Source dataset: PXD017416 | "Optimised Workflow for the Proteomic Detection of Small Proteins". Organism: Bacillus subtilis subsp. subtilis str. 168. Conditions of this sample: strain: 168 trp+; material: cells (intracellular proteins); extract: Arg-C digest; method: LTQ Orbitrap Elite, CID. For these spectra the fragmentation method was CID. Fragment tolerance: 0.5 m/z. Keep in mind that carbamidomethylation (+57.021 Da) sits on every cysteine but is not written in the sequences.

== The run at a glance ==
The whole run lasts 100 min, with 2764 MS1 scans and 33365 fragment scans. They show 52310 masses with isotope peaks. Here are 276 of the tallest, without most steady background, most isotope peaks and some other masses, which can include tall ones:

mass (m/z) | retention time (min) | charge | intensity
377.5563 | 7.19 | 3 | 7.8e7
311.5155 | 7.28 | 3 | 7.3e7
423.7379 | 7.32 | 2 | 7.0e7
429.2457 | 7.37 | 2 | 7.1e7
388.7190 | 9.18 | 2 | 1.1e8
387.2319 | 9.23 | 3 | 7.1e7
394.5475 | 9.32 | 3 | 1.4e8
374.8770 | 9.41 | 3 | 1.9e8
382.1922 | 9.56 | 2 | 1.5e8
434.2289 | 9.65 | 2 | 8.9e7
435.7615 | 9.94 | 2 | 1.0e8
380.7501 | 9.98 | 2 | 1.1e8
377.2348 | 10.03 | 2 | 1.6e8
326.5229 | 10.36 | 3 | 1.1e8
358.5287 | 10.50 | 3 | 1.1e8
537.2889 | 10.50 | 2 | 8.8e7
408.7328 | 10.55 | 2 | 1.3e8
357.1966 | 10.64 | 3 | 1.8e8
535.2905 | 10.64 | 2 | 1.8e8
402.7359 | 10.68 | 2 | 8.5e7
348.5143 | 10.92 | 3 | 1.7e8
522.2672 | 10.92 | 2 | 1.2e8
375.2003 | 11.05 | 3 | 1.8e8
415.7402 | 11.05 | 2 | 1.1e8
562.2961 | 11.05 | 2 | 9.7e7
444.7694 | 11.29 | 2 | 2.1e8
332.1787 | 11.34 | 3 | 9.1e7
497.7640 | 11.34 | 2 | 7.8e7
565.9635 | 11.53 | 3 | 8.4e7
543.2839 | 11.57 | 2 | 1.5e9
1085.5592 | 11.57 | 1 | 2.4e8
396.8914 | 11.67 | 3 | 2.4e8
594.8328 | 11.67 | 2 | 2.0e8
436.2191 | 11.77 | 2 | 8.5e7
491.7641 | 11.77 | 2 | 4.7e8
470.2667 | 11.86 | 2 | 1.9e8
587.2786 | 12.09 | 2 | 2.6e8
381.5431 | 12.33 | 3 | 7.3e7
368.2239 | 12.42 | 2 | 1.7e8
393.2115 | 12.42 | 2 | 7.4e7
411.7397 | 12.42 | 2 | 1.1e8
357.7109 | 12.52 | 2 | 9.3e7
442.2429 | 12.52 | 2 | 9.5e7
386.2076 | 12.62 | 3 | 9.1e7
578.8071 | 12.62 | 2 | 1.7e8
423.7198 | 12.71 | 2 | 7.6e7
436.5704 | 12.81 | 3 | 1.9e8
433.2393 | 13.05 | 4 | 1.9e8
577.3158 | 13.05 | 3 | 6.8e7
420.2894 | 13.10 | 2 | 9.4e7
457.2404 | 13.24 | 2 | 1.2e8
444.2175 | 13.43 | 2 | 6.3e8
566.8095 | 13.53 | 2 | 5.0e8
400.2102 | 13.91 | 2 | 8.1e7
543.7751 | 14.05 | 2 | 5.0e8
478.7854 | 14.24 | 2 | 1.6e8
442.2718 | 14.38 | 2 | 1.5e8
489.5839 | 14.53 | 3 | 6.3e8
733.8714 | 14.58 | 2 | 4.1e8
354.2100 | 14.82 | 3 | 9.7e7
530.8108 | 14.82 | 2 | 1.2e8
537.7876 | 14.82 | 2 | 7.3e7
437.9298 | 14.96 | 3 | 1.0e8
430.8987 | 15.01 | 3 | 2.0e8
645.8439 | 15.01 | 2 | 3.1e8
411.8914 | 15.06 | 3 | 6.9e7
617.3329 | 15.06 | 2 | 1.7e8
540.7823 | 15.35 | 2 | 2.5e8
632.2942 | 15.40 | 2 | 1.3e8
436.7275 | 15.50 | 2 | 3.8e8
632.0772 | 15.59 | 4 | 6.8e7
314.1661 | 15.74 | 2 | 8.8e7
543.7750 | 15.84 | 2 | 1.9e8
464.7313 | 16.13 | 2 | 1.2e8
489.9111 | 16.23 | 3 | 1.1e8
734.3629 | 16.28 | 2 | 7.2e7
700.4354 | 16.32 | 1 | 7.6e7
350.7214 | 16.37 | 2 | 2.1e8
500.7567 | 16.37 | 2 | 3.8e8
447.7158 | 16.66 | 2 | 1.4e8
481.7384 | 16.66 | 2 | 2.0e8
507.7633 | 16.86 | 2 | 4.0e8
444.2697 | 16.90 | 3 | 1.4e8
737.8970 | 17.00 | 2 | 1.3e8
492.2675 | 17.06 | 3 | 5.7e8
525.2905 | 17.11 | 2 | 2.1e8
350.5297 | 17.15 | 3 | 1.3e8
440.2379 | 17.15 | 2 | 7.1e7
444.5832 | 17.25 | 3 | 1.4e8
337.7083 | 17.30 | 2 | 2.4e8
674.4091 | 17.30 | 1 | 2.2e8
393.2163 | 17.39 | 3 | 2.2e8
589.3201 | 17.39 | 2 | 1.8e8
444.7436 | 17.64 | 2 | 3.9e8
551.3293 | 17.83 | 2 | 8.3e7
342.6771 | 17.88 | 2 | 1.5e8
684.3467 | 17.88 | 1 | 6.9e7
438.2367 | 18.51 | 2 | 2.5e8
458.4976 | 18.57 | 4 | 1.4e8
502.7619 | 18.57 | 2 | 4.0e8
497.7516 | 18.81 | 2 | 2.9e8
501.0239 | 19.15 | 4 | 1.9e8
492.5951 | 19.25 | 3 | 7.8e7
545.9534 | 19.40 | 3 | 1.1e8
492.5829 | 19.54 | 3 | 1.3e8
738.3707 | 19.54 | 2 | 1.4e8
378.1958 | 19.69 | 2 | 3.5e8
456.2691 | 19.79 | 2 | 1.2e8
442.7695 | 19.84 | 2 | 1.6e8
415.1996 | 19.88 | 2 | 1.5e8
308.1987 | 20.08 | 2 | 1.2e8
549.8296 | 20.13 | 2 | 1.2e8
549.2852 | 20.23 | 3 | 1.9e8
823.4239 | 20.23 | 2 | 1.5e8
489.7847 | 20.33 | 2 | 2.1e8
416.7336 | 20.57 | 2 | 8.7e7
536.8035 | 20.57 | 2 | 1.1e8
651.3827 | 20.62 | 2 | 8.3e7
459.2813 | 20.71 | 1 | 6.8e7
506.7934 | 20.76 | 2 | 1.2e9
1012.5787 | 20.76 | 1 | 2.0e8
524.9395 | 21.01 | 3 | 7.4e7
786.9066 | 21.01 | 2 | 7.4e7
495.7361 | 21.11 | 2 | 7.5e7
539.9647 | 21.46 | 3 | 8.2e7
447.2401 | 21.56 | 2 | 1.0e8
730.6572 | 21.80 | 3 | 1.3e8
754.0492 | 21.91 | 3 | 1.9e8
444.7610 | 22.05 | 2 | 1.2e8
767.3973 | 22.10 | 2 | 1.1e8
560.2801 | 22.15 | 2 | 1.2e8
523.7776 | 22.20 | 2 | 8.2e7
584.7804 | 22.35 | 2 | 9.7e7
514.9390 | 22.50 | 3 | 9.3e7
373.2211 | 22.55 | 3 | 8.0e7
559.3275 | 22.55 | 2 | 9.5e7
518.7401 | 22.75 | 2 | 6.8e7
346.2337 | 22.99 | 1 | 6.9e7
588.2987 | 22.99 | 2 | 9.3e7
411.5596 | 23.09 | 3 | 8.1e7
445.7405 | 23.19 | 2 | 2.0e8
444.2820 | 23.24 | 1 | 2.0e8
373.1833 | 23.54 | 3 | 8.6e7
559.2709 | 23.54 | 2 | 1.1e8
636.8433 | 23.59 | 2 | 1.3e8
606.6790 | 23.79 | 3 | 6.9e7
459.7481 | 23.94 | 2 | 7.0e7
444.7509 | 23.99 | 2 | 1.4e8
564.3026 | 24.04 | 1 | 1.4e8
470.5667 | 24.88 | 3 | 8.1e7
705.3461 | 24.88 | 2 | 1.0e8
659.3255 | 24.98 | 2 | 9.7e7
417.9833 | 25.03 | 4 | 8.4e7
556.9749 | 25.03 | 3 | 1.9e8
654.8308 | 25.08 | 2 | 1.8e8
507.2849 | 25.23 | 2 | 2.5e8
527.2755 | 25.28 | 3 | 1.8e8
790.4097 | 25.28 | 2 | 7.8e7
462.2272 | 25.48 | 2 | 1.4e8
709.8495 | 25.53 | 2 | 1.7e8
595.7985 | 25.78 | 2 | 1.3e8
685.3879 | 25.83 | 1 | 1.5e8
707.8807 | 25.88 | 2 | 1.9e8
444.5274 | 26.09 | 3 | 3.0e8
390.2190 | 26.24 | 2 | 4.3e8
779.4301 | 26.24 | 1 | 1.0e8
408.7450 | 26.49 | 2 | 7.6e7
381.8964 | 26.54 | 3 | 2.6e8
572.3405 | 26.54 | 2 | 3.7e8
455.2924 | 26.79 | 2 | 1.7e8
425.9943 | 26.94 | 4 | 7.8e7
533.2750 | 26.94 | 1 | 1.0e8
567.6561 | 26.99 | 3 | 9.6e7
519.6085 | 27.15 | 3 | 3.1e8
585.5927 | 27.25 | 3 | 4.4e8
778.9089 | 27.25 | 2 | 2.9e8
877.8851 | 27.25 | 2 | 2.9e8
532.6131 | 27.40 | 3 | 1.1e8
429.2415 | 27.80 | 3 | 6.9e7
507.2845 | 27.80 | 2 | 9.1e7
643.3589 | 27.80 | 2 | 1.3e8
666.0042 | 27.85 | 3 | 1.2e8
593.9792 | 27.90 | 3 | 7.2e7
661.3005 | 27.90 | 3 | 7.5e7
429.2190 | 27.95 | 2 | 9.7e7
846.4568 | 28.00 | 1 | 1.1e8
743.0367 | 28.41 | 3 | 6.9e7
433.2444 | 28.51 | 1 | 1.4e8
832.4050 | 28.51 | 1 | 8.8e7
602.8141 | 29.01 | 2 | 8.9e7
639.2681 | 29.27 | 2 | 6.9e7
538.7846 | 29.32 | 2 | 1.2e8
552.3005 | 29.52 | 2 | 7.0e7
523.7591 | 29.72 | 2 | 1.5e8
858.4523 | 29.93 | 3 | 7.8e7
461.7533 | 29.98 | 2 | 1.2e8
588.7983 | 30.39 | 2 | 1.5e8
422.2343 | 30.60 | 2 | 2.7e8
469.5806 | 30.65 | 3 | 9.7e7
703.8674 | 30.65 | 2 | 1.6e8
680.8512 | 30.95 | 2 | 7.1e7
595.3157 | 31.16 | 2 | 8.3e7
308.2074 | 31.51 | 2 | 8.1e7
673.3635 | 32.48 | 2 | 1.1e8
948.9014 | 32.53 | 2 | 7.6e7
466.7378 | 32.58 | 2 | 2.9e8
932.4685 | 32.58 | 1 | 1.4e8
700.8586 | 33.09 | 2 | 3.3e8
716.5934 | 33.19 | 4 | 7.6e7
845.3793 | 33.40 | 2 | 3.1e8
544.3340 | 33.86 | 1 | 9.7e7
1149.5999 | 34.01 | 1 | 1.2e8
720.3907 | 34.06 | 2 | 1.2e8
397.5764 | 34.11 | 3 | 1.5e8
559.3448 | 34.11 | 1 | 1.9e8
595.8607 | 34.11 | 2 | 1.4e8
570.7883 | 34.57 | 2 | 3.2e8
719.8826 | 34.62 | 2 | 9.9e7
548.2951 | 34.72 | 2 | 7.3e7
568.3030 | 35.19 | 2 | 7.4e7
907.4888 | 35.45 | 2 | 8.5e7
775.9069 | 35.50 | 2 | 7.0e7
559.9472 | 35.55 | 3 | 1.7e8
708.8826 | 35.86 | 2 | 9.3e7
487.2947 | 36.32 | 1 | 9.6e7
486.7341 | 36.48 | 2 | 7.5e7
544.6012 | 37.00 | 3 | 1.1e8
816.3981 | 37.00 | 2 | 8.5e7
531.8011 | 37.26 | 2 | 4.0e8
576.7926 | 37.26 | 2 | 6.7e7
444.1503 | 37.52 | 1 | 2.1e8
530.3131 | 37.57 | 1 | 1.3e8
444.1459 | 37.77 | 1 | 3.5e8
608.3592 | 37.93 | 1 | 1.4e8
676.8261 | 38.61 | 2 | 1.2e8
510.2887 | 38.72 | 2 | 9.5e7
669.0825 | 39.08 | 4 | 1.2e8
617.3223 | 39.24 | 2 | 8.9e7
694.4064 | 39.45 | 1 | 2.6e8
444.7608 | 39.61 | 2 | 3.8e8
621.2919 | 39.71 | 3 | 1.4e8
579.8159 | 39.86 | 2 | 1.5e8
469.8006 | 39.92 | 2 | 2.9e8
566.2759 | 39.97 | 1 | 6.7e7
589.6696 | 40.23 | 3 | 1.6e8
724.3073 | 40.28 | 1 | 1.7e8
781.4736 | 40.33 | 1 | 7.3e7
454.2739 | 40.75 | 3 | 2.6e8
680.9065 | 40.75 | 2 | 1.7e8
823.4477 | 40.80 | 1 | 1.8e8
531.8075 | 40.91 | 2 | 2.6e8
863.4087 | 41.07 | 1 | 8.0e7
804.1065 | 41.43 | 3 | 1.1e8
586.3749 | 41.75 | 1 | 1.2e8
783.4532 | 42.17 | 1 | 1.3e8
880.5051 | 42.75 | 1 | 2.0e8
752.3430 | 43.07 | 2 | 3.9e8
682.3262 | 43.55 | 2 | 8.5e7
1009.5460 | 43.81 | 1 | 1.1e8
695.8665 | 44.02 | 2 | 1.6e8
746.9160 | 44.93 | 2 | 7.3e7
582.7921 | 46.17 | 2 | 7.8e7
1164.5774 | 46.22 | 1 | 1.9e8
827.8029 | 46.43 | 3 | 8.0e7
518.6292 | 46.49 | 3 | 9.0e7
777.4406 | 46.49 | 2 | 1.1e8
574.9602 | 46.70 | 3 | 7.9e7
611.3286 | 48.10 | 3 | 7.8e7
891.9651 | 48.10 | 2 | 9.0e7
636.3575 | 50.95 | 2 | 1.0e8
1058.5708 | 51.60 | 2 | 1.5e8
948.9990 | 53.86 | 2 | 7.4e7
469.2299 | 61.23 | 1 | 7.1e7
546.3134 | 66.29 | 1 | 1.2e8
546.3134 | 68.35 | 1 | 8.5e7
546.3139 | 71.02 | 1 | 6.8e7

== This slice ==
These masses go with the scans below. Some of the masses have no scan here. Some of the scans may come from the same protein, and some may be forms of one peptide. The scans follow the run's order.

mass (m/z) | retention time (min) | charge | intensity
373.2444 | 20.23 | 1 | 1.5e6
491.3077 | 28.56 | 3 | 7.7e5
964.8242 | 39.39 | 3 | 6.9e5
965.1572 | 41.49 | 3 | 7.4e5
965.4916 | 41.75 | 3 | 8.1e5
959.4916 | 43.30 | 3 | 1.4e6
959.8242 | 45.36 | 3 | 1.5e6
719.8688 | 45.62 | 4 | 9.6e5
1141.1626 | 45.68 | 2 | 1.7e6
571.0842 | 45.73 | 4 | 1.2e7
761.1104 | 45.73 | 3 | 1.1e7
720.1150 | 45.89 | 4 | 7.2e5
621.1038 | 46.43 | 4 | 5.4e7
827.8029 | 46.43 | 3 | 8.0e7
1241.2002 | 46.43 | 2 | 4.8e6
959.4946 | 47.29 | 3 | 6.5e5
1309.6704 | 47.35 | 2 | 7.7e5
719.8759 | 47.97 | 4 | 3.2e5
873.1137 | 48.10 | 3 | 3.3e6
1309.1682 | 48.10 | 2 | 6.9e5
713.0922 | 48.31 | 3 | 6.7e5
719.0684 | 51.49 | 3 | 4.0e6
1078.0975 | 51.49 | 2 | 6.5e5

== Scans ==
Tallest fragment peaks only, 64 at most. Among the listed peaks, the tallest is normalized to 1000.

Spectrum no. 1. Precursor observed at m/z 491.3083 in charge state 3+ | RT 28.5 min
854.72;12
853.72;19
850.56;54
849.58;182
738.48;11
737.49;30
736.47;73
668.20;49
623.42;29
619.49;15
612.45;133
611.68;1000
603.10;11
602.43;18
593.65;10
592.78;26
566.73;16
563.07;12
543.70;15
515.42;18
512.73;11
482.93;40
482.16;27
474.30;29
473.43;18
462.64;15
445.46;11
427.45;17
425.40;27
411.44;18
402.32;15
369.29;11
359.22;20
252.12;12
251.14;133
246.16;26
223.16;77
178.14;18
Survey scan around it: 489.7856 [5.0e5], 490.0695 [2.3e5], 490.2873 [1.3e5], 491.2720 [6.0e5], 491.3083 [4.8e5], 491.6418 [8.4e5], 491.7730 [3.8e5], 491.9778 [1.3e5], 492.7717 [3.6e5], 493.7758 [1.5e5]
What each peak is: {"611.68": "y12++", "251.14": "b2", "223.16": "a2", "668.20": "y13++"}
Possible peptides:
  HIPTVAPLKIGAVR, probability 0.99

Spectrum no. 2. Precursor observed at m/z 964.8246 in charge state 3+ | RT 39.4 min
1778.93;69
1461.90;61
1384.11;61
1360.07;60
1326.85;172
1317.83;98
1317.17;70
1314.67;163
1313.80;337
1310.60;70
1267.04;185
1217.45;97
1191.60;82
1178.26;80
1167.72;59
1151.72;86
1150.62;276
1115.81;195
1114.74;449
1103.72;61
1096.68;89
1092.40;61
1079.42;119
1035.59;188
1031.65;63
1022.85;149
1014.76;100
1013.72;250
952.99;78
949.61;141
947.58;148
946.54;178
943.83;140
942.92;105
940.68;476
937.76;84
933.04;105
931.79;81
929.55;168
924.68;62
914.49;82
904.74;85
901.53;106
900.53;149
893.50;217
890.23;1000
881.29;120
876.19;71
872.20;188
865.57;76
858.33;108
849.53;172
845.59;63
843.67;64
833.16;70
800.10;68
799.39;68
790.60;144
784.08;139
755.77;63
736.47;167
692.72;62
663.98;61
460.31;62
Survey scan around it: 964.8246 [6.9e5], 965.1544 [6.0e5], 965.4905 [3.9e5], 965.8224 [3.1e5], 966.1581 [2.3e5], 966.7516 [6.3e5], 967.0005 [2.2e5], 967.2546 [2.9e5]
What each peak is: {"890.23": "y16++", "940.68": "y17++", "1114.74": "b10", "1313.80": "y11", "1150.62": "y10", "1013.72": "b9", "1115.81": "b10 M+1", "1035.59": "y9", "872.20": "b16++", "1267.04": "y23++ or b23++", "946.54": "y8-H2O", "849.53": "y7", "1326.85": "b12", "929.55": "b17++", "736.47": "y6", "1314.67": "y11 M+1", "1022.85": "b19++", "790.60": "b15++", "784.08": "y14++", "1079.42": "b20++", "1014.76": "b9 M+1", "1217.45": "y22++ or b22++", "1096.68": "b10-H2O", "1151.72": "y10 M+1", "914.49": "b8", "1317.17": "y24++", "1778.93": "y16", "755.77": "y13++", "692.72": "b13++", "1103.72": "y20++", "663.98": "b12++", "1360.07": "b25++"}
Possible peptides:
  MKTVKVNIVTPDGPVYDADIEM[Oxidation]VSVR, probability 0.99

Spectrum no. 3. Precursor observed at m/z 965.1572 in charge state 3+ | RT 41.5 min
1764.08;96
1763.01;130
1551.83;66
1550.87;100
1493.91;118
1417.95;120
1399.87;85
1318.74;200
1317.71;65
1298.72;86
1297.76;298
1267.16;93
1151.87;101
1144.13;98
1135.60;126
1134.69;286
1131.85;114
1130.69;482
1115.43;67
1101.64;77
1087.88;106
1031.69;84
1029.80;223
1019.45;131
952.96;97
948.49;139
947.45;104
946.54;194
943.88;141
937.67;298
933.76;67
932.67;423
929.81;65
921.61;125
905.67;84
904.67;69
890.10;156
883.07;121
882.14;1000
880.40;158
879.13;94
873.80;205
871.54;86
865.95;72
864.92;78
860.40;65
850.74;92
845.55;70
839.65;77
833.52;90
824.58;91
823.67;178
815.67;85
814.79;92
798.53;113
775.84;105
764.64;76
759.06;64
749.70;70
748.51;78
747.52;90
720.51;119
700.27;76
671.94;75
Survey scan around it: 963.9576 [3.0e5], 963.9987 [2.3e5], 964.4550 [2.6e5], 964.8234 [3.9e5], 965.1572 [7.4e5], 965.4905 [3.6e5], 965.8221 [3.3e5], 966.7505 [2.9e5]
What each peak is: {"882.14": "y16++", "1130.69": "b10", "932.67": "y17++", "937.67": "b17++", "1297.76": "y11", "1134.69": "y10", "1029.80": "b9 or y19-H2O++", "880.40": "b16++", "948.49": "y8", "1763.01": "y16", "1135.60": "y10 M+1", "720.51": "y6", "1493.91": "y13", "1131.85": "b10 M+1", "798.53": "b15++", "1151.87": "b21++", "1550.87": "y14", "1764.08": "y16 M+1", "833.52": "y7 or y15++", "747.52": "y13++", "1298.72": "y11 M+1", "1399.87": "b13", "839.65": "y23+++", "671.94": "b12++", "1551.83": "y14 M+1"}
Possible peptides:
  M[Oxidation]KTVKVNIVTPDGPVYDADIEMVSVR selected as M+1, probability 0.85

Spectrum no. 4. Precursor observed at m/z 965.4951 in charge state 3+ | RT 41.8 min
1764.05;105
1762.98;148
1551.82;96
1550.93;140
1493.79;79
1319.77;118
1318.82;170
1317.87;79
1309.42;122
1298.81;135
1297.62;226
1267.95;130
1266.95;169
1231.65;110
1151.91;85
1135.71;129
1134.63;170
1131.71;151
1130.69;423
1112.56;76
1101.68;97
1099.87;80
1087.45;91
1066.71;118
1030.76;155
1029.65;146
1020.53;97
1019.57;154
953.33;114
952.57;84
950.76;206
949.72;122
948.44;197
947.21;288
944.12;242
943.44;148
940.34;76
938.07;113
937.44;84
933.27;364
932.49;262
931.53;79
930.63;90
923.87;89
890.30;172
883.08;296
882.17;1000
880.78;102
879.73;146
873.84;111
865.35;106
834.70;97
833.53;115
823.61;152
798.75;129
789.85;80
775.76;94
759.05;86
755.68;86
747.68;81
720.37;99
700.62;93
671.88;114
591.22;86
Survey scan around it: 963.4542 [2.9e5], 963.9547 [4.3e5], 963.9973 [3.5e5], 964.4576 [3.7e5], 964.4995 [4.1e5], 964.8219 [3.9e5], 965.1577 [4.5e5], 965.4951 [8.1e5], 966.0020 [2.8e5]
What each peak is: {"882.17": "y16++", "1130.69": "b10", "932.49": "y17++", "1297.62": "y11", "1134.63": "y10", "1266.95": "b23++", "1030.76": "b19++", "1019.57": "y9", "1131.71": "b10 M+1", "1762.98": "y16", "1029.65": "b9", "1550.93": "y14", "1298.81": "y11 M+1", "798.75": "b15++", "1135.71": "y10 M+1", "1309.42": "y24++", "833.53": "y7", "671.88": "b12++", "1764.05": "y16 M+1", "720.37": "y6", "1020.53": "y9 M+1", "1551.82": "y14 M+1", "700.62": "b13++", "930.63": "b8", "591.22": "y5", "1151.91": "b21++", "937.44": "b17++", "747.68": "y13++", "1493.79": "y13", "1112.56": "b10-H2O"}
Possible peptides:
  M[Oxidation]KTVKVNIVTPDGPVYDADIEMVSVR selected as M+2, probability 0.95

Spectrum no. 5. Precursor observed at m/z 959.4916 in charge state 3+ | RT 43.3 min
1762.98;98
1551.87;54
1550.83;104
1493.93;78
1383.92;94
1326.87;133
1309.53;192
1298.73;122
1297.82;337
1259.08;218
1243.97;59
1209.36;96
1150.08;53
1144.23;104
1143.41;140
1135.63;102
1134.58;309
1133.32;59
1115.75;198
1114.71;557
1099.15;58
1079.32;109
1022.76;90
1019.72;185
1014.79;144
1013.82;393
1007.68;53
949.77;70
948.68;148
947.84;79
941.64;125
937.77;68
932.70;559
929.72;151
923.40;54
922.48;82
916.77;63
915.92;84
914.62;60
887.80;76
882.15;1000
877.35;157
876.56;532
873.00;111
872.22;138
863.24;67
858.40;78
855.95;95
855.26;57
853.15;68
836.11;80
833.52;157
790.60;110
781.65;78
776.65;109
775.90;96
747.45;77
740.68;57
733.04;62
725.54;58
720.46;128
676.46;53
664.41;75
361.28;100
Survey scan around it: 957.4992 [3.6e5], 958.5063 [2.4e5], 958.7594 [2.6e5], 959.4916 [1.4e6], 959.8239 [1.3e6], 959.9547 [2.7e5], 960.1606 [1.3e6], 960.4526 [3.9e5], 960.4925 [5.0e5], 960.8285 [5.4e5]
Relative to scan 2, the neutral mass is about 16.00 Da lighter. The peaks in common include that scan's b9, b10, b12, b15++, b16++, b17++, b19++ and b20++. Shifted by that mass, divided by the ion's charge: that scan's y6 to 720.46, y9 to 1019.72, y10 to 1134.58, y11 to 1297.82, y13++ to 747.45.
What each peak is: {"882.15": "y16++", "932.70": "y17++", "1114.71": "b10", "1013.82": "b9", "1297.82": "y11", "1134.58": "y10", "1259.08": "y23++ or b23++", "1115.75": "b10 M+1", "1309.53": "y24++", "1019.72": "y9", "833.52": "y7 or y15++", "929.72": "b17++", "948.68": "y8", "1014.79": "b9 M+1", "872.22": "b16++", "1326.87": "b12", "720.46": "y6", "1298.73": "y11 M+1", "790.60": "b15++", "1079.32": "b20++", "1550.83": "y14", "1135.63": "y10 M+1", "361.28": "y3 or b3", "1762.98": "y16", "775.90": "y14++", "1209.36": "y22++ or b22++", "1383.92": "b13", "1022.76": "b19++", "915.92": "y25+++", "781.65": "b15-H2O++", "1493.93": "y13", "747.45": "y13++", "949.77": "y8 M+1", "914.62": "b8", "1551.87": "y14 M+1"}
Possible peptides:
  MKTVKVNIVTPDGPVYDADIEMVSVR, probability 0.99

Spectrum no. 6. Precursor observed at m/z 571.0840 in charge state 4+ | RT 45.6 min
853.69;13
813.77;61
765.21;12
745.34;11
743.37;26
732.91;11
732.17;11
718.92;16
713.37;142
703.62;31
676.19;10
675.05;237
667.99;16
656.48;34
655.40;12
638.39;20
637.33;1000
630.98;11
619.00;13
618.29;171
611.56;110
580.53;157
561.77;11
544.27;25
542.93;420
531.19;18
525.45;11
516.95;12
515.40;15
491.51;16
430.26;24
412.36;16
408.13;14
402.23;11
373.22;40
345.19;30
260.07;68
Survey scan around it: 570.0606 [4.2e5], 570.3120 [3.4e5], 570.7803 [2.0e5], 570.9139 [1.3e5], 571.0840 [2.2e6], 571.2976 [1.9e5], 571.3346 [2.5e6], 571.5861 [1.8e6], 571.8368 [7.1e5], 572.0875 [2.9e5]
What each peak is: {"637.33": "y19+++", "542.93": "y16+++", "675.05": "y20+++", "618.29": "y18+++", "580.53": "y17+++", "713.37": "y21+++", "611.56": "y12++", "260.07": "b3", "813.77": "y16++", "373.22": "b4", "656.48": "b7", "430.26": "b5"}
Possible peptides:
  SGDLGILPGHIPTVAPLKIGAVR, probability 0.99

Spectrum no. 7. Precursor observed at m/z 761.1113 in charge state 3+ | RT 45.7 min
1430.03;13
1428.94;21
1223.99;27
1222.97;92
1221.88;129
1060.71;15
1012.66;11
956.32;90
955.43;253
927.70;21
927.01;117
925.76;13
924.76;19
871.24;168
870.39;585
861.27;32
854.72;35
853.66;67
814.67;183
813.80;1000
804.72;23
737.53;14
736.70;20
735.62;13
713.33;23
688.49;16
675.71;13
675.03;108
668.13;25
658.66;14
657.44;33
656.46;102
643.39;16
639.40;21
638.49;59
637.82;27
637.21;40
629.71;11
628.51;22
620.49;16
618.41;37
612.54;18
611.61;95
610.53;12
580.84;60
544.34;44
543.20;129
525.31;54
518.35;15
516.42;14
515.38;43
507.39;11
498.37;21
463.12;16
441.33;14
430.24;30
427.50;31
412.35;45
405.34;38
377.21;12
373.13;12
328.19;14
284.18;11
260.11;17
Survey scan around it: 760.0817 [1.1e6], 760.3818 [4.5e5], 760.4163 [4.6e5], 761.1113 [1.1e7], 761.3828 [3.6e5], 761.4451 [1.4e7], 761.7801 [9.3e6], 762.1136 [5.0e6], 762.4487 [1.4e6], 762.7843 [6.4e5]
Same neutral mass as scan 6, in a different charge state and at about the same time. Recurring here: that scan's b5, b7, y12++, y16++, y19+++, y20+++ and y21+++.
What each peak is: {"813.80": "y16++", "870.39": "y17++", "955.43": "y19++", "1221.88": "y12", "927.01": "y18++", "675.03": "y20+++", "656.46": "b7", "611.61": "y12++", "1222.97": "y12 M+1", "853.66": "y8", "638.49": "b7-H2O", "525.31": "b6-H2O", "412.35": "b5-H2O", "515.38": "y5", "637.21": "y19+++", "854.72": "y8 M+1", "657.44": "b7 M+1", "861.27": "y17-H2O++", "427.50": "y8++", "430.24": "b5", "668.13": "y13++", "804.72": "y16-H2O++", "713.33": "y21+++", "628.51": "a7", "1428.94": "b15", "498.37": "y5-NH3", "639.40": "b7-H2O M+1", "1060.71": "b11", "516.42": "y5 M+1", "1430.03": "b15 M+1"}
Possible peptides:
  SGDLGILPGHIPTVAPLKIGAVR, probability 0.99

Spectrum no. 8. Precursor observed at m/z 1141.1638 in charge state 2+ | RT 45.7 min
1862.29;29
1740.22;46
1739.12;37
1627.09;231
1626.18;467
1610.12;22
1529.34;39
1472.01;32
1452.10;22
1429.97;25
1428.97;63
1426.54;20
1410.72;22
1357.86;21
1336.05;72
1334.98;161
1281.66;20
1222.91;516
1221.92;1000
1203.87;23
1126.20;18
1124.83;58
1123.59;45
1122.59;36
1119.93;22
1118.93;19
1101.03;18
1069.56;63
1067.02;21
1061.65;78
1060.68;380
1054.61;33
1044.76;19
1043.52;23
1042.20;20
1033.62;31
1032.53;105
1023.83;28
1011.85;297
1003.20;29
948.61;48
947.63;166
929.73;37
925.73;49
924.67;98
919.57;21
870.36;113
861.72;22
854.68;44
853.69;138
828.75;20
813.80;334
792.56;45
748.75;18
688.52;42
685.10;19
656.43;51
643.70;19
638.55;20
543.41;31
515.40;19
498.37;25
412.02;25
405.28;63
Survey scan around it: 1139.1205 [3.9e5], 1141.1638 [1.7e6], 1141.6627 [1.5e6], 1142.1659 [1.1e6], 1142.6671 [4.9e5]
The same neutral mass as scan 7, in a different charge state and at about the same time. The peaks in common include that scan's b7, b11, b15, y8, y12, y16++ and y17++.
What each peak is: {"1221.92": "y12", "1222.91": "y12 M+1", "1626.18": "y16", "1060.68": "b11", "813.80": "y16++", "1011.85": "y20++", "1627.09": "y16 M+1", "947.63": "b10", "1334.98": "y13", "853.69": "y8", "870.36": "y17++", "924.67": "y9", "1061.65": "b11 M+1", "1336.05": "y13 M+1", "1428.97": "b15", "1124.83": "y11", "656.43": "b7", "925.73": "y9 M+1", "948.61": "b10 M+1", "792.56": "b9-H2O", "854.68": "y8 M+1", "929.73": "b10-H2O", "1472.01": "y14", "543.41": "b6", "1862.29": "b19-H2O", "1023.83": "y10", "498.37": "y5-NH3", "1429.97": "b15 M+1", "1203.87": "y12-H2O", "919.57": "a10", "1357.86": "b14", "638.55": "b7-H2O"}
Possible peptides:
  SGDLGILPGHIPTVAPLKIGAVR, probability 0.99

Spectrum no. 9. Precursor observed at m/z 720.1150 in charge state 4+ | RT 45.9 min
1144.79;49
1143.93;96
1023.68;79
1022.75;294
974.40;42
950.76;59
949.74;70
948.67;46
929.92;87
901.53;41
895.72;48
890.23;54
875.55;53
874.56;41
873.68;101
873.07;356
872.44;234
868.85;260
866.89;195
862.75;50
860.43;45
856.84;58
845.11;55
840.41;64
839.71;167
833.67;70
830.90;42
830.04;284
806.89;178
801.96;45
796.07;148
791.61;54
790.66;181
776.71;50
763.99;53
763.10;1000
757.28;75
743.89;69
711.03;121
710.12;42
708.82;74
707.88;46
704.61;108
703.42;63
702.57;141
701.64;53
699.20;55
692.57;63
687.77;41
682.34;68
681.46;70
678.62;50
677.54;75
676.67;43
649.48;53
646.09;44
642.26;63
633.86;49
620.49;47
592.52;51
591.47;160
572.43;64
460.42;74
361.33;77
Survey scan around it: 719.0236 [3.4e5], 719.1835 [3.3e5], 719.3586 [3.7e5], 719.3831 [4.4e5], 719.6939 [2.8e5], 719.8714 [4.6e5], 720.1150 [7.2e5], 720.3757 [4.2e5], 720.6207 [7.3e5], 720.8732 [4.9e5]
Relative to scan 5, this peptide measures about 0.98 Da heavier. The peaks in common include that scan's b16++, b17++ and y8.
What each peak is: {"763.10": "b21+++", "868.85": "b24+++", "872.44": "b16++", "806.89": "y22+++ or b22+++", "591.47": "y5", "702.57": "y6-H2O", "929.92": "b17++", "592.52": "y5 M+1", "948.67": "y8"}
Possible peptides:
  MKTVKVN[Deamidated]IVTPDGPVYDADIEMVSVR, probability 0.65
  MKTVKVNIVTPDGPVYDADIEMVSVR selected as M+1, probability 0.10

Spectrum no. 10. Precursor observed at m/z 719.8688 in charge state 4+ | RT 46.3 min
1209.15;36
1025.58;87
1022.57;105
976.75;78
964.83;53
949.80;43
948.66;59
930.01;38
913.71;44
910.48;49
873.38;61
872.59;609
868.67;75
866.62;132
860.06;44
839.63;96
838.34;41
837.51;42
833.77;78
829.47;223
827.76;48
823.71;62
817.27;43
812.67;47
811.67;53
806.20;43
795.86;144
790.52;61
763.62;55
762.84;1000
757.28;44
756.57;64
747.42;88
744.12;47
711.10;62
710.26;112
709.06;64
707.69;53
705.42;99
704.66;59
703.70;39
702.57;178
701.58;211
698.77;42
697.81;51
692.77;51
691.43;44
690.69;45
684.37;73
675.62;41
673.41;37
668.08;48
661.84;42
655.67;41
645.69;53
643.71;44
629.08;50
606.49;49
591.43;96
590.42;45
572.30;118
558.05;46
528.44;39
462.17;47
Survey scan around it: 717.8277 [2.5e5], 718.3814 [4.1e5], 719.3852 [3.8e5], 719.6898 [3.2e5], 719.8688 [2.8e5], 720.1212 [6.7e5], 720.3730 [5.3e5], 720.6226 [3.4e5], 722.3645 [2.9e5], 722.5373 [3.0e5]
The same neutral mass as scan 5, in a different charge state, but 3 min later. Shared peaks include scan 5's b15++, b19++ and y13++.
What each peak is: {"762.84": "b21+++", "1022.57": "b19++", "839.63": "y23+++ or b23+++", "591.43": "y5", "747.42": "y13++", "790.52": "b15++"}
Possible peptides:
  MKTVKVNIVTPDGPVYDADIEMVSVR, probability 0.90

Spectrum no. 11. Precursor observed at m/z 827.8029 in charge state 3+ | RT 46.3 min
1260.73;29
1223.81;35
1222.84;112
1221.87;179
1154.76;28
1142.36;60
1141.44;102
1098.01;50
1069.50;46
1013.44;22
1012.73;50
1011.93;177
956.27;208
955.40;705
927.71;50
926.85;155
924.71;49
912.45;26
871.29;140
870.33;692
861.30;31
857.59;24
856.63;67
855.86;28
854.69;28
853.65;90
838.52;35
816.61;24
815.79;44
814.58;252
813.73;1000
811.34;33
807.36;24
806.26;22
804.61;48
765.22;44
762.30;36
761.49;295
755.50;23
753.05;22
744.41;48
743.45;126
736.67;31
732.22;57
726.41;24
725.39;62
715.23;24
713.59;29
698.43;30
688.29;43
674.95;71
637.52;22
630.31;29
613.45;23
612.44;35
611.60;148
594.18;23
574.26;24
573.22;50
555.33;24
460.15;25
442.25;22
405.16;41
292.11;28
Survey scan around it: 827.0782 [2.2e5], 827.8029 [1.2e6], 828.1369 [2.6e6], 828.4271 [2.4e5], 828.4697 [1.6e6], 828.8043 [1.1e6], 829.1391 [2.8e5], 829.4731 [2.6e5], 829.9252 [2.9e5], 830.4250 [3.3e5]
Against scan 8, the neutral mass is about 200.07 Da heavier. Recurring here: that scan's y8, y9, y12, y16++, y17++ and y20++. Shifted by that mass: that scan's b6 to 743.45 (b8 here), b7 to 856.63 (b9 here), b11 to 1260.73 (b13 here).
What each peak is: {"813.73": "y16++", "955.40": "y19++", "870.33": "y17++", "761.49": "y23+++", "1221.87": "y12", "1011.93": "y20++", "926.85": "y18++", "611.60": "y12++", "743.45": "b8", "1222.84": "y12 M+1", "1141.44": "y23++", "853.65": "y8", "856.63": "b9", "725.39": "b8-H2O", "924.71": "y9", "744.41": "b8 M+1", "765.22": "y15++", "838.52": "b9-H2O", "736.67": "y14++", "1260.73": "b13", "630.31": "b7", "854.69": "y8 M+1", "460.15": "b5", "857.59": "b9 M+1", "555.33": "b6-H2O", "726.41": "b8-H2O M+1", "442.25": "b5-H2O"}
Possible peptides:
  AESGDLGILPGHIPTVAPLKIGAVR, probability 0.99

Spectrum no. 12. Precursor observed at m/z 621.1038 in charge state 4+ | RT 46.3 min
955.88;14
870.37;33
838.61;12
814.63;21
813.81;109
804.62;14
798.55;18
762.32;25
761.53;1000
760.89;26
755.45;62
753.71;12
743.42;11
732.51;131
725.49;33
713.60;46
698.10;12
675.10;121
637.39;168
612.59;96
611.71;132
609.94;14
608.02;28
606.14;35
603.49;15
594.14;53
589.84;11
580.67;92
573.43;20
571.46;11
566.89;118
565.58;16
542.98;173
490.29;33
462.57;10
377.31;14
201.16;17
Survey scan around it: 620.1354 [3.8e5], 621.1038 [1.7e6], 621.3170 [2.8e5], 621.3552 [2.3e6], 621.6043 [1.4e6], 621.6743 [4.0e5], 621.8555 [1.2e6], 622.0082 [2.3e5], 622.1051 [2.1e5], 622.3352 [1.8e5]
Same neutral mass as scan 11, in a different charge state and at about the same time. The peaks in common include that scan's y12++, y16++, y17++ and y23+++.
What each peak is: {"761.53": "y23+++", "542.98": "y16+++", "637.39": "y19+++", "611.71": "y12++", "732.51": "y22+++", "675.10": "y20+++", "813.81": "y16++", "580.67": "y17+++", "725.49": "b8-H2O", "870.37": "y17++"}
Possible peptides:
  AESGDLGILPGHIPTVAPLKIGAVR, probability 0.90

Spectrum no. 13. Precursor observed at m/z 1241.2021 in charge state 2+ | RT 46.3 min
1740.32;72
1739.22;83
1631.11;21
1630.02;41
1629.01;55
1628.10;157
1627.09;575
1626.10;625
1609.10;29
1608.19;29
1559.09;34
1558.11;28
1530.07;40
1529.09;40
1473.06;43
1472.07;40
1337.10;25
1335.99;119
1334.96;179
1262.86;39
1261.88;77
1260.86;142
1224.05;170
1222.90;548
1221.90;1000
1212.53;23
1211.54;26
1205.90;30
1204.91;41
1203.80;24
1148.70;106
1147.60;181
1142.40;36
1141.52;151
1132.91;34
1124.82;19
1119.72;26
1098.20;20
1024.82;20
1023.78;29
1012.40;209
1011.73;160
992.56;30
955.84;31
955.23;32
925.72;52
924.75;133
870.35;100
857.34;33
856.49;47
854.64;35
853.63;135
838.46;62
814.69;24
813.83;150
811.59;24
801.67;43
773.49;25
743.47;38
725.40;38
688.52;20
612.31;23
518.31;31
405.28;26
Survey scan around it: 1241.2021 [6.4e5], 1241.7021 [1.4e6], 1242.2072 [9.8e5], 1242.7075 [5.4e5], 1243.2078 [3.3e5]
Same neutral mass as scan 11, at another charge and at about the same time. Shared peaks include that scan's y8, y9, y12, y16++, y17++, y19++, y20++ and y23++.
What each peak is: {"1221.90": "y12", "1626.10": "y16", "1627.09": "y16 M+1", "1222.90": "y12 M+1", "1147.60": "b12", "1334.96": "y13", "1011.73": "y20++", "1141.52": "y23++", "813.83": "y16++", "1260.86": "b13", "853.63": "y8", "924.75": "y9", "1335.99": "y13 M+1", "1148.70": "b12 M+1", "870.35": "y17++", "1739.22": "y17", "1261.88": "b13 M+1", "1740.32": "y17 M+1", "838.46": "b9-H2O", "1629.01": "b17", "856.49": "b9", "1473.06": "y14 M+1", "1630.02": "b17 M+1", "1204.91": "y12-NH3", "1472.07": "y14", "1529.09": "y15", "1530.07": "y15 M+1", "743.47": "b8", "725.40": "b8-H2O", "854.64": "y8 M+1", "857.34": "b9 M+1", "955.23": "y19++", "992.56": "b11-H2O", "1023.78": "y10", "1608.19": "y16-H2O", "1119.72": "a12", "1203.80": "y12-H2O", "612.31": "b7-H2O", "1024.82": "y10 M+1", "1124.82": "y11"}
Possible peptides:
  AESGDLGILPGHIPTVAPLKIGAVR, probability 0.99

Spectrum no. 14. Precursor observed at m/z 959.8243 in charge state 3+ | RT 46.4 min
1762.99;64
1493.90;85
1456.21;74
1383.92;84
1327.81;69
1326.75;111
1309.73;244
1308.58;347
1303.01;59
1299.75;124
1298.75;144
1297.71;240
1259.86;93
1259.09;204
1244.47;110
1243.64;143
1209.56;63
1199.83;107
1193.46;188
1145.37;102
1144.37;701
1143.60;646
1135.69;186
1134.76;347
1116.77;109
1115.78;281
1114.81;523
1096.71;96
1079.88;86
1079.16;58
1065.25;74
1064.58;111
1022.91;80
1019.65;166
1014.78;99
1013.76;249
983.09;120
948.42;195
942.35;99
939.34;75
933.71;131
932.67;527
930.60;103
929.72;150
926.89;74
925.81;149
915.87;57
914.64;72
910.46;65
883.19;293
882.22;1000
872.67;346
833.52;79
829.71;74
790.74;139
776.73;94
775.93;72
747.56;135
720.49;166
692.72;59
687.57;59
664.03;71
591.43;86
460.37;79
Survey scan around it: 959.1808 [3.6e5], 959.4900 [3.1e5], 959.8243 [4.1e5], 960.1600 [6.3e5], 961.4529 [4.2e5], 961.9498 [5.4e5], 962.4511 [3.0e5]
Compared with scan 5, this peptide measures about 1.00 Da heavier. Shared peaks include scan 5's y10, y11, y13, y13++, y14++, y16, y16++ and y17++.
What each peak is: {"882.22": "y16++", "1144.37": "b21++", "932.67": "y17++", "1134.76": "y10", "872.67": "b16++", "1297.71": "y11", "1259.09": "b23++ or y23++", "1135.69": "y10 M+1", "1019.65": "y9", "720.49": "y6", "1298.75": "y11 M+1", "747.56": "y13++", "591.43": "y5", "1079.88": "b20++", "1493.90": "y13", "775.93": "y14++", "1762.99": "y16", "1303.01": "b24++", "687.57": "b6"}
Possible peptides:
  MKTVKVN[Deamidated]IVTPDGPVYDADIEMVSVR, probability 0.60
  MKTVKVNIVTPDGPVYDADIEMVSVR selected as M+1, probability 0.05

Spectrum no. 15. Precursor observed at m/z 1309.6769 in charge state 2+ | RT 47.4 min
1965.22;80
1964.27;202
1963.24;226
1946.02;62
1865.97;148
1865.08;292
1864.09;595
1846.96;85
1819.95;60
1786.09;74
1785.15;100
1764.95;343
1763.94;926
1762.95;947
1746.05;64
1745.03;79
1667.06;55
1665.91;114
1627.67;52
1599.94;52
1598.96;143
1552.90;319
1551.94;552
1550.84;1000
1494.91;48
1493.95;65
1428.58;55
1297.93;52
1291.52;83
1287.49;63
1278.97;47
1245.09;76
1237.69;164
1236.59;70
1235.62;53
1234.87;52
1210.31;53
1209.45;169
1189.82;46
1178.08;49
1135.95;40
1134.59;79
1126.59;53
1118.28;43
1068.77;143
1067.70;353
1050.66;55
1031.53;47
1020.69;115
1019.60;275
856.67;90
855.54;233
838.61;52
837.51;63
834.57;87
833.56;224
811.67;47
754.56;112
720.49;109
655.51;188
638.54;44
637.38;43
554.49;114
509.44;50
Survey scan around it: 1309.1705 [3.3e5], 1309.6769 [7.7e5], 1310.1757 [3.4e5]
What each peak is: {"1550.84": "y14", "1762.95": "y16", "1763.94": "y16 M+1", "1864.09": "y17", "1551.94": "y14 M+1", "1067.70": "b10", "1865.08": "y17 M+1", "1019.60": "y9", "855.54": "b8", "833.56": "y7", "655.51": "b6", "1209.45": "y22++", "1068.77": "b10 M+1", "1598.96": "b15", "1020.69": "y9 M+1", "1665.91": "y15", "754.56": "b7", "720.49": "y6", "1785.15": "b17", "856.67": "b8 M+1", "834.57": "y7 M+1", "1846.96": "y17-NH3", "1134.59": "y10", "1745.03": "y16-H2O", "1786.09": "b17 M+1", "1493.95": "y13", "1746.05": "y16-H2O M+1", "837.51": "b8-H2O", "1946.02": "y18-NH3", "1667.06": "y15 M+1", "1050.66": "b10-NH3", "1599.94": "b15 M+1", "1494.91": "y13 M+1", "638.54": "b6-NH3", "637.38": "b6-H2O"}
Possible peptides:
  TVKVNIVTPDGPVYDADIEMVSVR selected as M+1, probability 0.99

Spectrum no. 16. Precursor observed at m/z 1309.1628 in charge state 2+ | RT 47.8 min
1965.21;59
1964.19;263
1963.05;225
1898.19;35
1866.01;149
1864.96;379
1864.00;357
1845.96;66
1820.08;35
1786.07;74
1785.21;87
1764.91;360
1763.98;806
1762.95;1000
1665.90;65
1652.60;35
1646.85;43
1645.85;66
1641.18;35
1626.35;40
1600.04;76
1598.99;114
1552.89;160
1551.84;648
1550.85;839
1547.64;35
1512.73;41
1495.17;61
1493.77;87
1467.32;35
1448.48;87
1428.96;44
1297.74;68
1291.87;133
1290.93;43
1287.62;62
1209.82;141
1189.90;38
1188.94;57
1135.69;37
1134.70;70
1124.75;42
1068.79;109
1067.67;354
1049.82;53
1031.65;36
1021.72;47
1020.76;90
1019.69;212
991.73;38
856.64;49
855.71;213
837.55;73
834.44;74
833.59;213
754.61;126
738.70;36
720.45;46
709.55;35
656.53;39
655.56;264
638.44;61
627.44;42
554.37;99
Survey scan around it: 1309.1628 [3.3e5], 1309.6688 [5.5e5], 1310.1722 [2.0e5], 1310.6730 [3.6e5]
Against scan 5, this peptide measures about 259.14 Da lighter. Recurring here: scan 5's y6, y9, y10, y11, y13, y14 and y16. Shifted by that mass: scan 5's b8 to 655.56 (b6 here), b9 to 754.61 (b7 here), b10 to 855.71 (b8 here), b12 to 1067.67 (b10 here), b13 to 1124.75 (b11 here).
What each peak is: {"1762.95": "y16", "1550.85": "y14", "1763.98": "y16 M+1", "1551.84": "y14 M+1", "1864.96": "y17 M+1", "1864.00": "y17", "1067.67": "b10", "655.56": "b6", "1964.19": "y18 M+1", "1963.05": "y18", "833.59": "y7", "855.71": "b8", "1019.69": "y9", "754.61": "b7", "1598.99": "b15", "1068.79": "b10 M+1", "1020.76": "y9 M+1", "1493.77": "y13", "1785.21": "b17", "1600.04": "b15 M+1", "834.44": "y7 M+1", "1786.07": "b17 M+1", "837.55": "b8-H2O", "1134.70": "y10", "1297.74": "y11", "1845.96": "y17-H2O", "1665.90": "y15", "638.44": "b6-NH3", "1049.82": "b10-H2O", "856.64": "b8 M+1", "720.45": "y6", "1124.75": "b11", "627.44": "a6", "656.53": "b6 M+1", "1135.69": "y10 M+1", "1898.19": "b18"}
Possible peptides:
  TVKVNIVTPDGPVYDADIEMVSVR, probability 0.90

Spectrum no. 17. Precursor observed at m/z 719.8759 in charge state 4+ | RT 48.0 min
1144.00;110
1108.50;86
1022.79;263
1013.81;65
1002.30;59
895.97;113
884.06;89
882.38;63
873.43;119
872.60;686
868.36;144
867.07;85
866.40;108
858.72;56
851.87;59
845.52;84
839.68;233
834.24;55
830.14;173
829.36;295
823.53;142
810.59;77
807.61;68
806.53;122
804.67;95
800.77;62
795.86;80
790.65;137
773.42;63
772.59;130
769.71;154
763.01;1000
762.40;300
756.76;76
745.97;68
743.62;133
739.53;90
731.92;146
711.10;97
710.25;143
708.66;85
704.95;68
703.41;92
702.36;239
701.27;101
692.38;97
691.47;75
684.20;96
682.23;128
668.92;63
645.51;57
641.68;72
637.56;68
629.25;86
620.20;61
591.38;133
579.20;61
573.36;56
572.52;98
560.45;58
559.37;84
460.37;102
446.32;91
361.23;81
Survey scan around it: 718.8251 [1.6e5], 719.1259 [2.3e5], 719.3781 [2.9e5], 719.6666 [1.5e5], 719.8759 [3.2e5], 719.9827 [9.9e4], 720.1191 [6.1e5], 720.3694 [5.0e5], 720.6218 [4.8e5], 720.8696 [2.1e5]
The same precursor as scan 10, but 2 min later. Shared peaks include scan 10's b15++, b19++, b21+++ and y5.
What each peak is: {"763.01": "b21+++", "1022.79": "b19++", "702.36": "y6-H2O", "839.68": "y23+++ or b23+++", "790.65": "b15++", "591.38": "y5", "682.23": "b19+++", "806.53": "y22+++ or b22+++", "1144.00": "b21++", "460.37": "y4 or b4", "692.38": "b13++", "703.41": "y6-H2O M+1", "361.23": "y3 or b3"}
Possible peptides:
  MKTVKVNIVTPDGPVYDADIEMVSVR, probability 0.99

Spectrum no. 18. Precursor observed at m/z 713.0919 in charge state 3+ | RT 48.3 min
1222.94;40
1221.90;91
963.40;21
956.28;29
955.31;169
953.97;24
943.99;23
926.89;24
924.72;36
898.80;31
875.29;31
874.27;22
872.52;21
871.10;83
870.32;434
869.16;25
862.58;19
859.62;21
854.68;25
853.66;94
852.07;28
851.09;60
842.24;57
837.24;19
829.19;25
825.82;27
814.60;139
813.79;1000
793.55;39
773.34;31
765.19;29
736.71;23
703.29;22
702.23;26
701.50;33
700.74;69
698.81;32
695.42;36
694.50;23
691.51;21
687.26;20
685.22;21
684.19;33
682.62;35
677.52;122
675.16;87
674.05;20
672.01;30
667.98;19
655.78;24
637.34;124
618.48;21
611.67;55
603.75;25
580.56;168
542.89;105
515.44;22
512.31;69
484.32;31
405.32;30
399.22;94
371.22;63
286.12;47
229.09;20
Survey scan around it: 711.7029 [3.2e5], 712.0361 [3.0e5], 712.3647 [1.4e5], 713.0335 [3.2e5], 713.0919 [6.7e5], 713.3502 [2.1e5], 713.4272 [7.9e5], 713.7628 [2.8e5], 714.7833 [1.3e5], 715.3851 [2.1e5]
Against scan 6, this peptide measures about 144.05 Da lighter. Shared peaks include scan 6's y12++, y16++, y16+++, y17+++, y19+++ and y20+++. Shifted by that mass: scan 6's b4 to 229.09 (b2 here), b5 to 286.12 (b3 here).
What each peak is: {"813.79": "y16++", "870.32": "y17++", "955.31": "y19++", "580.56": "y17+++", "637.34": "y19+++", "542.89": "y16+++", "399.22": "b4", "853.66": "y8", "1221.90": "y12", "675.16": "y20+++", "611.67": "y12++", "286.12": "b3", "1222.94": "y12 M+1", "924.72": "y9", "765.19": "y15++", "854.68": "y8 M+1", "926.89": "y18++", "736.71": "y14++", "515.44": "y5", "691.51": "b14++", "229.09": "b2"}
Possible peptides:
  DLGILPGHIPTVAPLKIGAVR, probability 0.99

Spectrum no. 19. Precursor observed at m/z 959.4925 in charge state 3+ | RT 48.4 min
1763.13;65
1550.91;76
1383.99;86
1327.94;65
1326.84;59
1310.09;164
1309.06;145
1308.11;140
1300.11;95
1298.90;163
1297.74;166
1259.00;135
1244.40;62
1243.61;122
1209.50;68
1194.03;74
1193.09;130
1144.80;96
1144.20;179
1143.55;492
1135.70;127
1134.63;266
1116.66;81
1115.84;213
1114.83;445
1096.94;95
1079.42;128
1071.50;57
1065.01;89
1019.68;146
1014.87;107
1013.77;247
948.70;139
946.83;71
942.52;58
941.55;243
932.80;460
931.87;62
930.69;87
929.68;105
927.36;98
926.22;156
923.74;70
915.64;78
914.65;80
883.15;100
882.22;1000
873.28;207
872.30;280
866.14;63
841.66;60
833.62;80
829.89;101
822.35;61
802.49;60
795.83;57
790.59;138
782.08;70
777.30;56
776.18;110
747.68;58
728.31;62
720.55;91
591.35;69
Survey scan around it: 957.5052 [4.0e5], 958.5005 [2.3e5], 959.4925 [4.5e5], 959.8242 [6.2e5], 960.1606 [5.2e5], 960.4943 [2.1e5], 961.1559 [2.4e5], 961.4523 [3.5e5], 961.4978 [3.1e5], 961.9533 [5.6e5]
The same precursor as scan 5, but 5 min later. Recurring here: that scan's y10, y11, y13++, y14, y14++, y16, y16++ and y17++.
What each peak is: {"882.22": "y16++", "1143.55": "b21++", "932.80": "y17++", "1114.83": "b10", "872.30": "b16++", "1134.63": "y10", "1013.77": "b9", "1115.84": "b10 M+1", "1297.74": "y11", "1019.68": "y9", "948.70": "y8", "790.59": "b15++", "1259.00": "y23++ or b23++", "1079.42": "b20++", "1135.70": "y10 M+1", "776.18": "y14++", "1014.87": "b9 M+1", "929.68": "b17++", "720.55": "y6", "1383.99": "b13", "914.65": "b8", "1550.91": "y14", "923.74": "y17-H2O++", "591.35": "y5", "1763.13": "y16", "1326.84": "b12", "747.68": "y13++"}
Possible peptides:
  MKTVKVNIVTPDGPVYDADIEMVSVR, probability 0.99

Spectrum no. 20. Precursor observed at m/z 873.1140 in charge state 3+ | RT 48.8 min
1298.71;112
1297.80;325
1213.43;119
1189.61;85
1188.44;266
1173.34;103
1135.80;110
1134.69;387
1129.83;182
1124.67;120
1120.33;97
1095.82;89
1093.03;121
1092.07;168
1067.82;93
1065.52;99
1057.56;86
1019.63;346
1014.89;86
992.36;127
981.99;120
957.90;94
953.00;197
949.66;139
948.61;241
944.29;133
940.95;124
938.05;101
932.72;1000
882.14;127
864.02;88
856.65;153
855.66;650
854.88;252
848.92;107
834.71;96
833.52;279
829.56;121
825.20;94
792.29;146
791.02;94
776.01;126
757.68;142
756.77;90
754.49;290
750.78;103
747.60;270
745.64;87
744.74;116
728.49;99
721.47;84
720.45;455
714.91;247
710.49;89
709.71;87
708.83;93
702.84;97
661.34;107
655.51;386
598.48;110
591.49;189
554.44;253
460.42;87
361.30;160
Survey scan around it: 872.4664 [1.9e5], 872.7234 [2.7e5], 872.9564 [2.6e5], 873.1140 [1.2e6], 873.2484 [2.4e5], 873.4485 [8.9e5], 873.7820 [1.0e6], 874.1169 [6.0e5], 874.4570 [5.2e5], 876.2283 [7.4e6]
The same neutral mass as scan 16, in a different charge state. The peaks in common include scan 16's b8, b10, b11, y6, y7, y9, y10 and y11.
What each peak is: {"932.72": "y17++", "855.66": "b8", "720.45": "y6", "1134.69": "y10", "655.51": "b6", "1019.63": "y9", "1297.80": "y11", "833.52": "y7", "747.60": "y13++", "948.61": "y8", "591.49": "y5", "361.30": "y3", "856.65": "b8 M+1", "882.14": "y16++", "776.01": "y14++", "1124.67": "b11", "1213.43": "b23-H2O++", "1298.71": "y11 M+1", "1135.80": "y10 M+1", "1120.33": "b21-H2O++", "834.71": "y7 M+1", "791.02": "b15-H2O++", "1067.82": "b10", "1095.82": "y20++", "460.42": "y4", "721.47": "y6 M+1"}
Possible peptides:
  TVKVNIVTPDGPVYDADIEMVSVR, probability 0.99

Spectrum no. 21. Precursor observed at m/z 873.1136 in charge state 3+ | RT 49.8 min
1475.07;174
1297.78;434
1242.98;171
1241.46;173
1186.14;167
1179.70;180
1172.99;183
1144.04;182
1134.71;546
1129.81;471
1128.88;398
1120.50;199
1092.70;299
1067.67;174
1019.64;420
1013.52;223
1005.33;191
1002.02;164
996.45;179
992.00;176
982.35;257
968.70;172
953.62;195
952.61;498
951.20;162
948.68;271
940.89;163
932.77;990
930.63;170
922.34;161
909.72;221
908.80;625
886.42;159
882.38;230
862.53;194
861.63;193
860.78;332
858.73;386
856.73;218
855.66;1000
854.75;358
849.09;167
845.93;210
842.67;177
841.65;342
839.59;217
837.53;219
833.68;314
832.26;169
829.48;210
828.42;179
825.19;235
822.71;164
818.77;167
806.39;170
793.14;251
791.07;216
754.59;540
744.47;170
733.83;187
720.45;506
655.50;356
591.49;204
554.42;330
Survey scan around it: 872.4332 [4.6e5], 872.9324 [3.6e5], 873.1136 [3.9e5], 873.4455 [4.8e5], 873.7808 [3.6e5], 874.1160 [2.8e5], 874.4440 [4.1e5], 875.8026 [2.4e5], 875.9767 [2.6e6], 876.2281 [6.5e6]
The same precursor as scan 20. Recurring here: that scan's y5, y6, y8, y9, y10, y11, y16++ and y17++.
What each peak is: {"855.66": "b8", "932.77": "y17++", "1134.71": "y10", "754.59": "b7", "720.45": "y6", "952.61": "b9", "1297.78": "y11", "1019.64": "y9", "655.50": "b6", "833.68": "y15++ or y7", "948.68": "y8", "982.35": "y18++", "882.38": "y16++", "856.73": "b8 M+1", "791.07": "b15-H2O++", "591.49": "y5", "953.62": "b9 M+1", "1005.33": "b19-H2O++", "1172.99": "b22++", "1067.67": "b10", "930.63": "y8-H2O"}
Possible peptides:
  TVKVNIVTPDGPVYDADIEMVSVR, probability 0.99

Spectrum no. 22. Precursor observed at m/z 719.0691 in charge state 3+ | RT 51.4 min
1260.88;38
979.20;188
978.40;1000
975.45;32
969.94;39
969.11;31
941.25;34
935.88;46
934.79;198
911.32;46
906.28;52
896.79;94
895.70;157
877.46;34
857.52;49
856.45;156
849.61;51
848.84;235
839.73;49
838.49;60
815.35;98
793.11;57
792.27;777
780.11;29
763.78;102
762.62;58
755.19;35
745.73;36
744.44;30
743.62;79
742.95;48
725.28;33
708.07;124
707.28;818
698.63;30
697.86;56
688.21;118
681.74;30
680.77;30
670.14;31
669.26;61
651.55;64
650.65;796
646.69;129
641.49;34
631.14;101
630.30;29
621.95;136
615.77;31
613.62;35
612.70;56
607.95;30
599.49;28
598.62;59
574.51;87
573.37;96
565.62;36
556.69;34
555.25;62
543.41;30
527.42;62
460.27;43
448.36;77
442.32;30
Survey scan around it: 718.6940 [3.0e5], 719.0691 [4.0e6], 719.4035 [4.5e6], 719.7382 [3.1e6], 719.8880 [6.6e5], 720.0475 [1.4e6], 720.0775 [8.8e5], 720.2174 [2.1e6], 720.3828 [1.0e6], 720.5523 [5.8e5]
Against scan 11, the neutral mass is about 326.20 Da lighter. Recurring here: that scan's b5, b7, b9 and b13. Shifted by that mass, divided by the ion's charge: that scan's y8 to 527.42 (y5 here), y12 to 895.70 (y9 here), y16++ to 650.65 (y13++ here), y17++ to 707.28 (y14++ here), y18++ to 763.78 (y15++ here).
What each peak is: {"978.40": "y20++", "707.28": "y14++", "650.65": "y13++", "792.27": "y16++", "848.84": "y17++", "934.79": "y19++", "895.70": "y9", "856.45": "b9", "621.95": "b13-H2O++", "763.78": "y15++", "631.14": "b13++", "815.35": "b17++", "573.37": "b6", "896.79": "y9 M+1", "527.42": "y5", "838.49": "b9-H2O", "906.28": "y18++", "857.52": "b9 M+1", "460.27": "b5", "1260.88": "b13", "442.32": "b5-H2O", "630.30": "b7"}
Possible peptides:
  AESGDLGILPGHIPTVAPLKIG, probability 0.99

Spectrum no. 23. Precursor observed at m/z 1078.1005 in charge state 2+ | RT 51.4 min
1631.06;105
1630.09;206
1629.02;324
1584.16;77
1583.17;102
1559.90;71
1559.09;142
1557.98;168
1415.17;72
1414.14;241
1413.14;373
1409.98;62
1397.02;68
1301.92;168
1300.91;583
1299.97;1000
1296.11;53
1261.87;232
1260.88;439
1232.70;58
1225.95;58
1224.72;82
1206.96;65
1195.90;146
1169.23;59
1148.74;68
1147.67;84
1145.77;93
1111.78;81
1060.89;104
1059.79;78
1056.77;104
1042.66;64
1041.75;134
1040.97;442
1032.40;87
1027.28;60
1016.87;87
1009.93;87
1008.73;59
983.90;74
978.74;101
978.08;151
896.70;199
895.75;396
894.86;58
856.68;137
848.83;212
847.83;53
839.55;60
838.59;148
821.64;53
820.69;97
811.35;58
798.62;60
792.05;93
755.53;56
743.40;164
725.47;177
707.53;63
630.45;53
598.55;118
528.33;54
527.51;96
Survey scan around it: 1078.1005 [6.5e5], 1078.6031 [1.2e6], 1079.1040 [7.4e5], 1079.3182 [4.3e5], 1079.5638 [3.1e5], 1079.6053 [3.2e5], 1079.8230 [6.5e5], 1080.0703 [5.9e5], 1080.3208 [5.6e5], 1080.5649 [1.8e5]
The same neutral mass as scan 22, at another charge and at about the same time. Recurring here: that scan's b7, b9, b13, y5, y9 and y17++.
What each peak is: {"1299.97": "y13", "1300.91": "y13 M+1", "1040.97": "b21++", "1260.88": "b13", "895.75": "y9", "1413.14": "y14", "1629.02": "b17", "1414.14": "y14 M+1", "1261.87": "b13 M+1", "848.83": "y17++", "1630.09": "b17 M+1", "896.70": "y9 M+1", "725.47": "b8-H2O", "1557.98": "b16", "743.40": "b8", "838.59": "b9-H2O", "1559.09": "b16 M+1", "856.68": "b9", "598.55": "y6", "1583.17": "y16", "527.51": "y5", "1145.77": "y11", "1147.67": "b12", "1584.16": "y16 M+1", "1148.74": "b12 M+1", "798.62": "y8", "839.55": "b9-H2O M+1", "1008.73": "y10", "630.45": "b7"}
Possible peptides:
  AESGDLGILPGHIPTVAPLKIG, probability 0.99

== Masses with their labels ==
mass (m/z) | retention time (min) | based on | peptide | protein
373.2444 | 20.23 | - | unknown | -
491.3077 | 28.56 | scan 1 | HIPTVAPLKIGAVR | atpC
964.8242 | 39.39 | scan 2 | MKTVKVNIVTPDGPVYDADIEM[Oxidation]VSVR | atpC
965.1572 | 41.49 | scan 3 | M[Oxidation]KTVKVNIVTPDGPVYDADIEMVSVR selected as M+1 | atpC
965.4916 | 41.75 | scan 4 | M[Oxidation]KTVKVNIVTPDGPVYDADIEMVSVR selected as M+2 | atpC
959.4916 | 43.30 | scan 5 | MKTVKVNIVTPDGPVYDADIEMVSVR | atpC
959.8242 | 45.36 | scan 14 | MKTVKVN[Deamidated]IVTPDGPVYDADIEMVSVR (uncertain) | atpC, if the peptide is right
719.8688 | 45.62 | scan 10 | MKTVKVNIVTPDGPVYDADIEMVSVR | atpC
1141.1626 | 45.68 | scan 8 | SGDLGILPGHIPTVAPLKIGAVR | atpC
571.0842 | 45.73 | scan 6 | SGDLGILPGHIPTVAPLKIGAVR | atpC
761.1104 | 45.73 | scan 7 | SGDLGILPGHIPTVAPLKIGAVR | atpC
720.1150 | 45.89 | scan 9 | MKTVKVN[Deamidated]IVTPDGPVYDADIEMVSVR (uncertain) | atpC, if the peptide is right
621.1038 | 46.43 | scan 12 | AESGDLGILPGHIPTVAPLKIGAVR | atpC
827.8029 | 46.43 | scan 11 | AESGDLGILPGHIPTVAPLKIGAVR | atpC
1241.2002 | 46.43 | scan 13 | AESGDLGILPGHIPTVAPLKIGAVR | atpC
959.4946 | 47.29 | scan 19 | MKTVKVNIVTPDGPVYDADIEMVSVR | atpC
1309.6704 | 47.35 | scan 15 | TVKVNIVTPDGPVYDADIEMVSVR selected as M+1 | atpC
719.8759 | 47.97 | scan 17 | MKTVKVNIVTPDGPVYDADIEMVSVR | atpC
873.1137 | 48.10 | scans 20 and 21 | TVKVNIVTPDGPVYDADIEMVSVR | atpC
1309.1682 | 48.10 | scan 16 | TVKVNIVTPDGPVYDADIEMVSVR | atpC
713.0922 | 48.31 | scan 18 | DLGILPGHIPTVAPLKIGAVR | atpC
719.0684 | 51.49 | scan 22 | AESGDLGILPGHIPTVAPLKIG | atpC
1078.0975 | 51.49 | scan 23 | AESGDLGILPGHIPTVAPLKIG | atpC

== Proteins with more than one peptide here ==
- Scans 1, 2, 3, 4, 5, 6, 7, 8, 10, 11, 12, 13, 15, 16, 17, 18, 19, 20, 21, 22 and 23: 7 peptides of ATP synthase epsilon chain (atpC, P37812). These scans cover residues 1-51 of its 132 residues. Scans 9 and 14 may belong here too.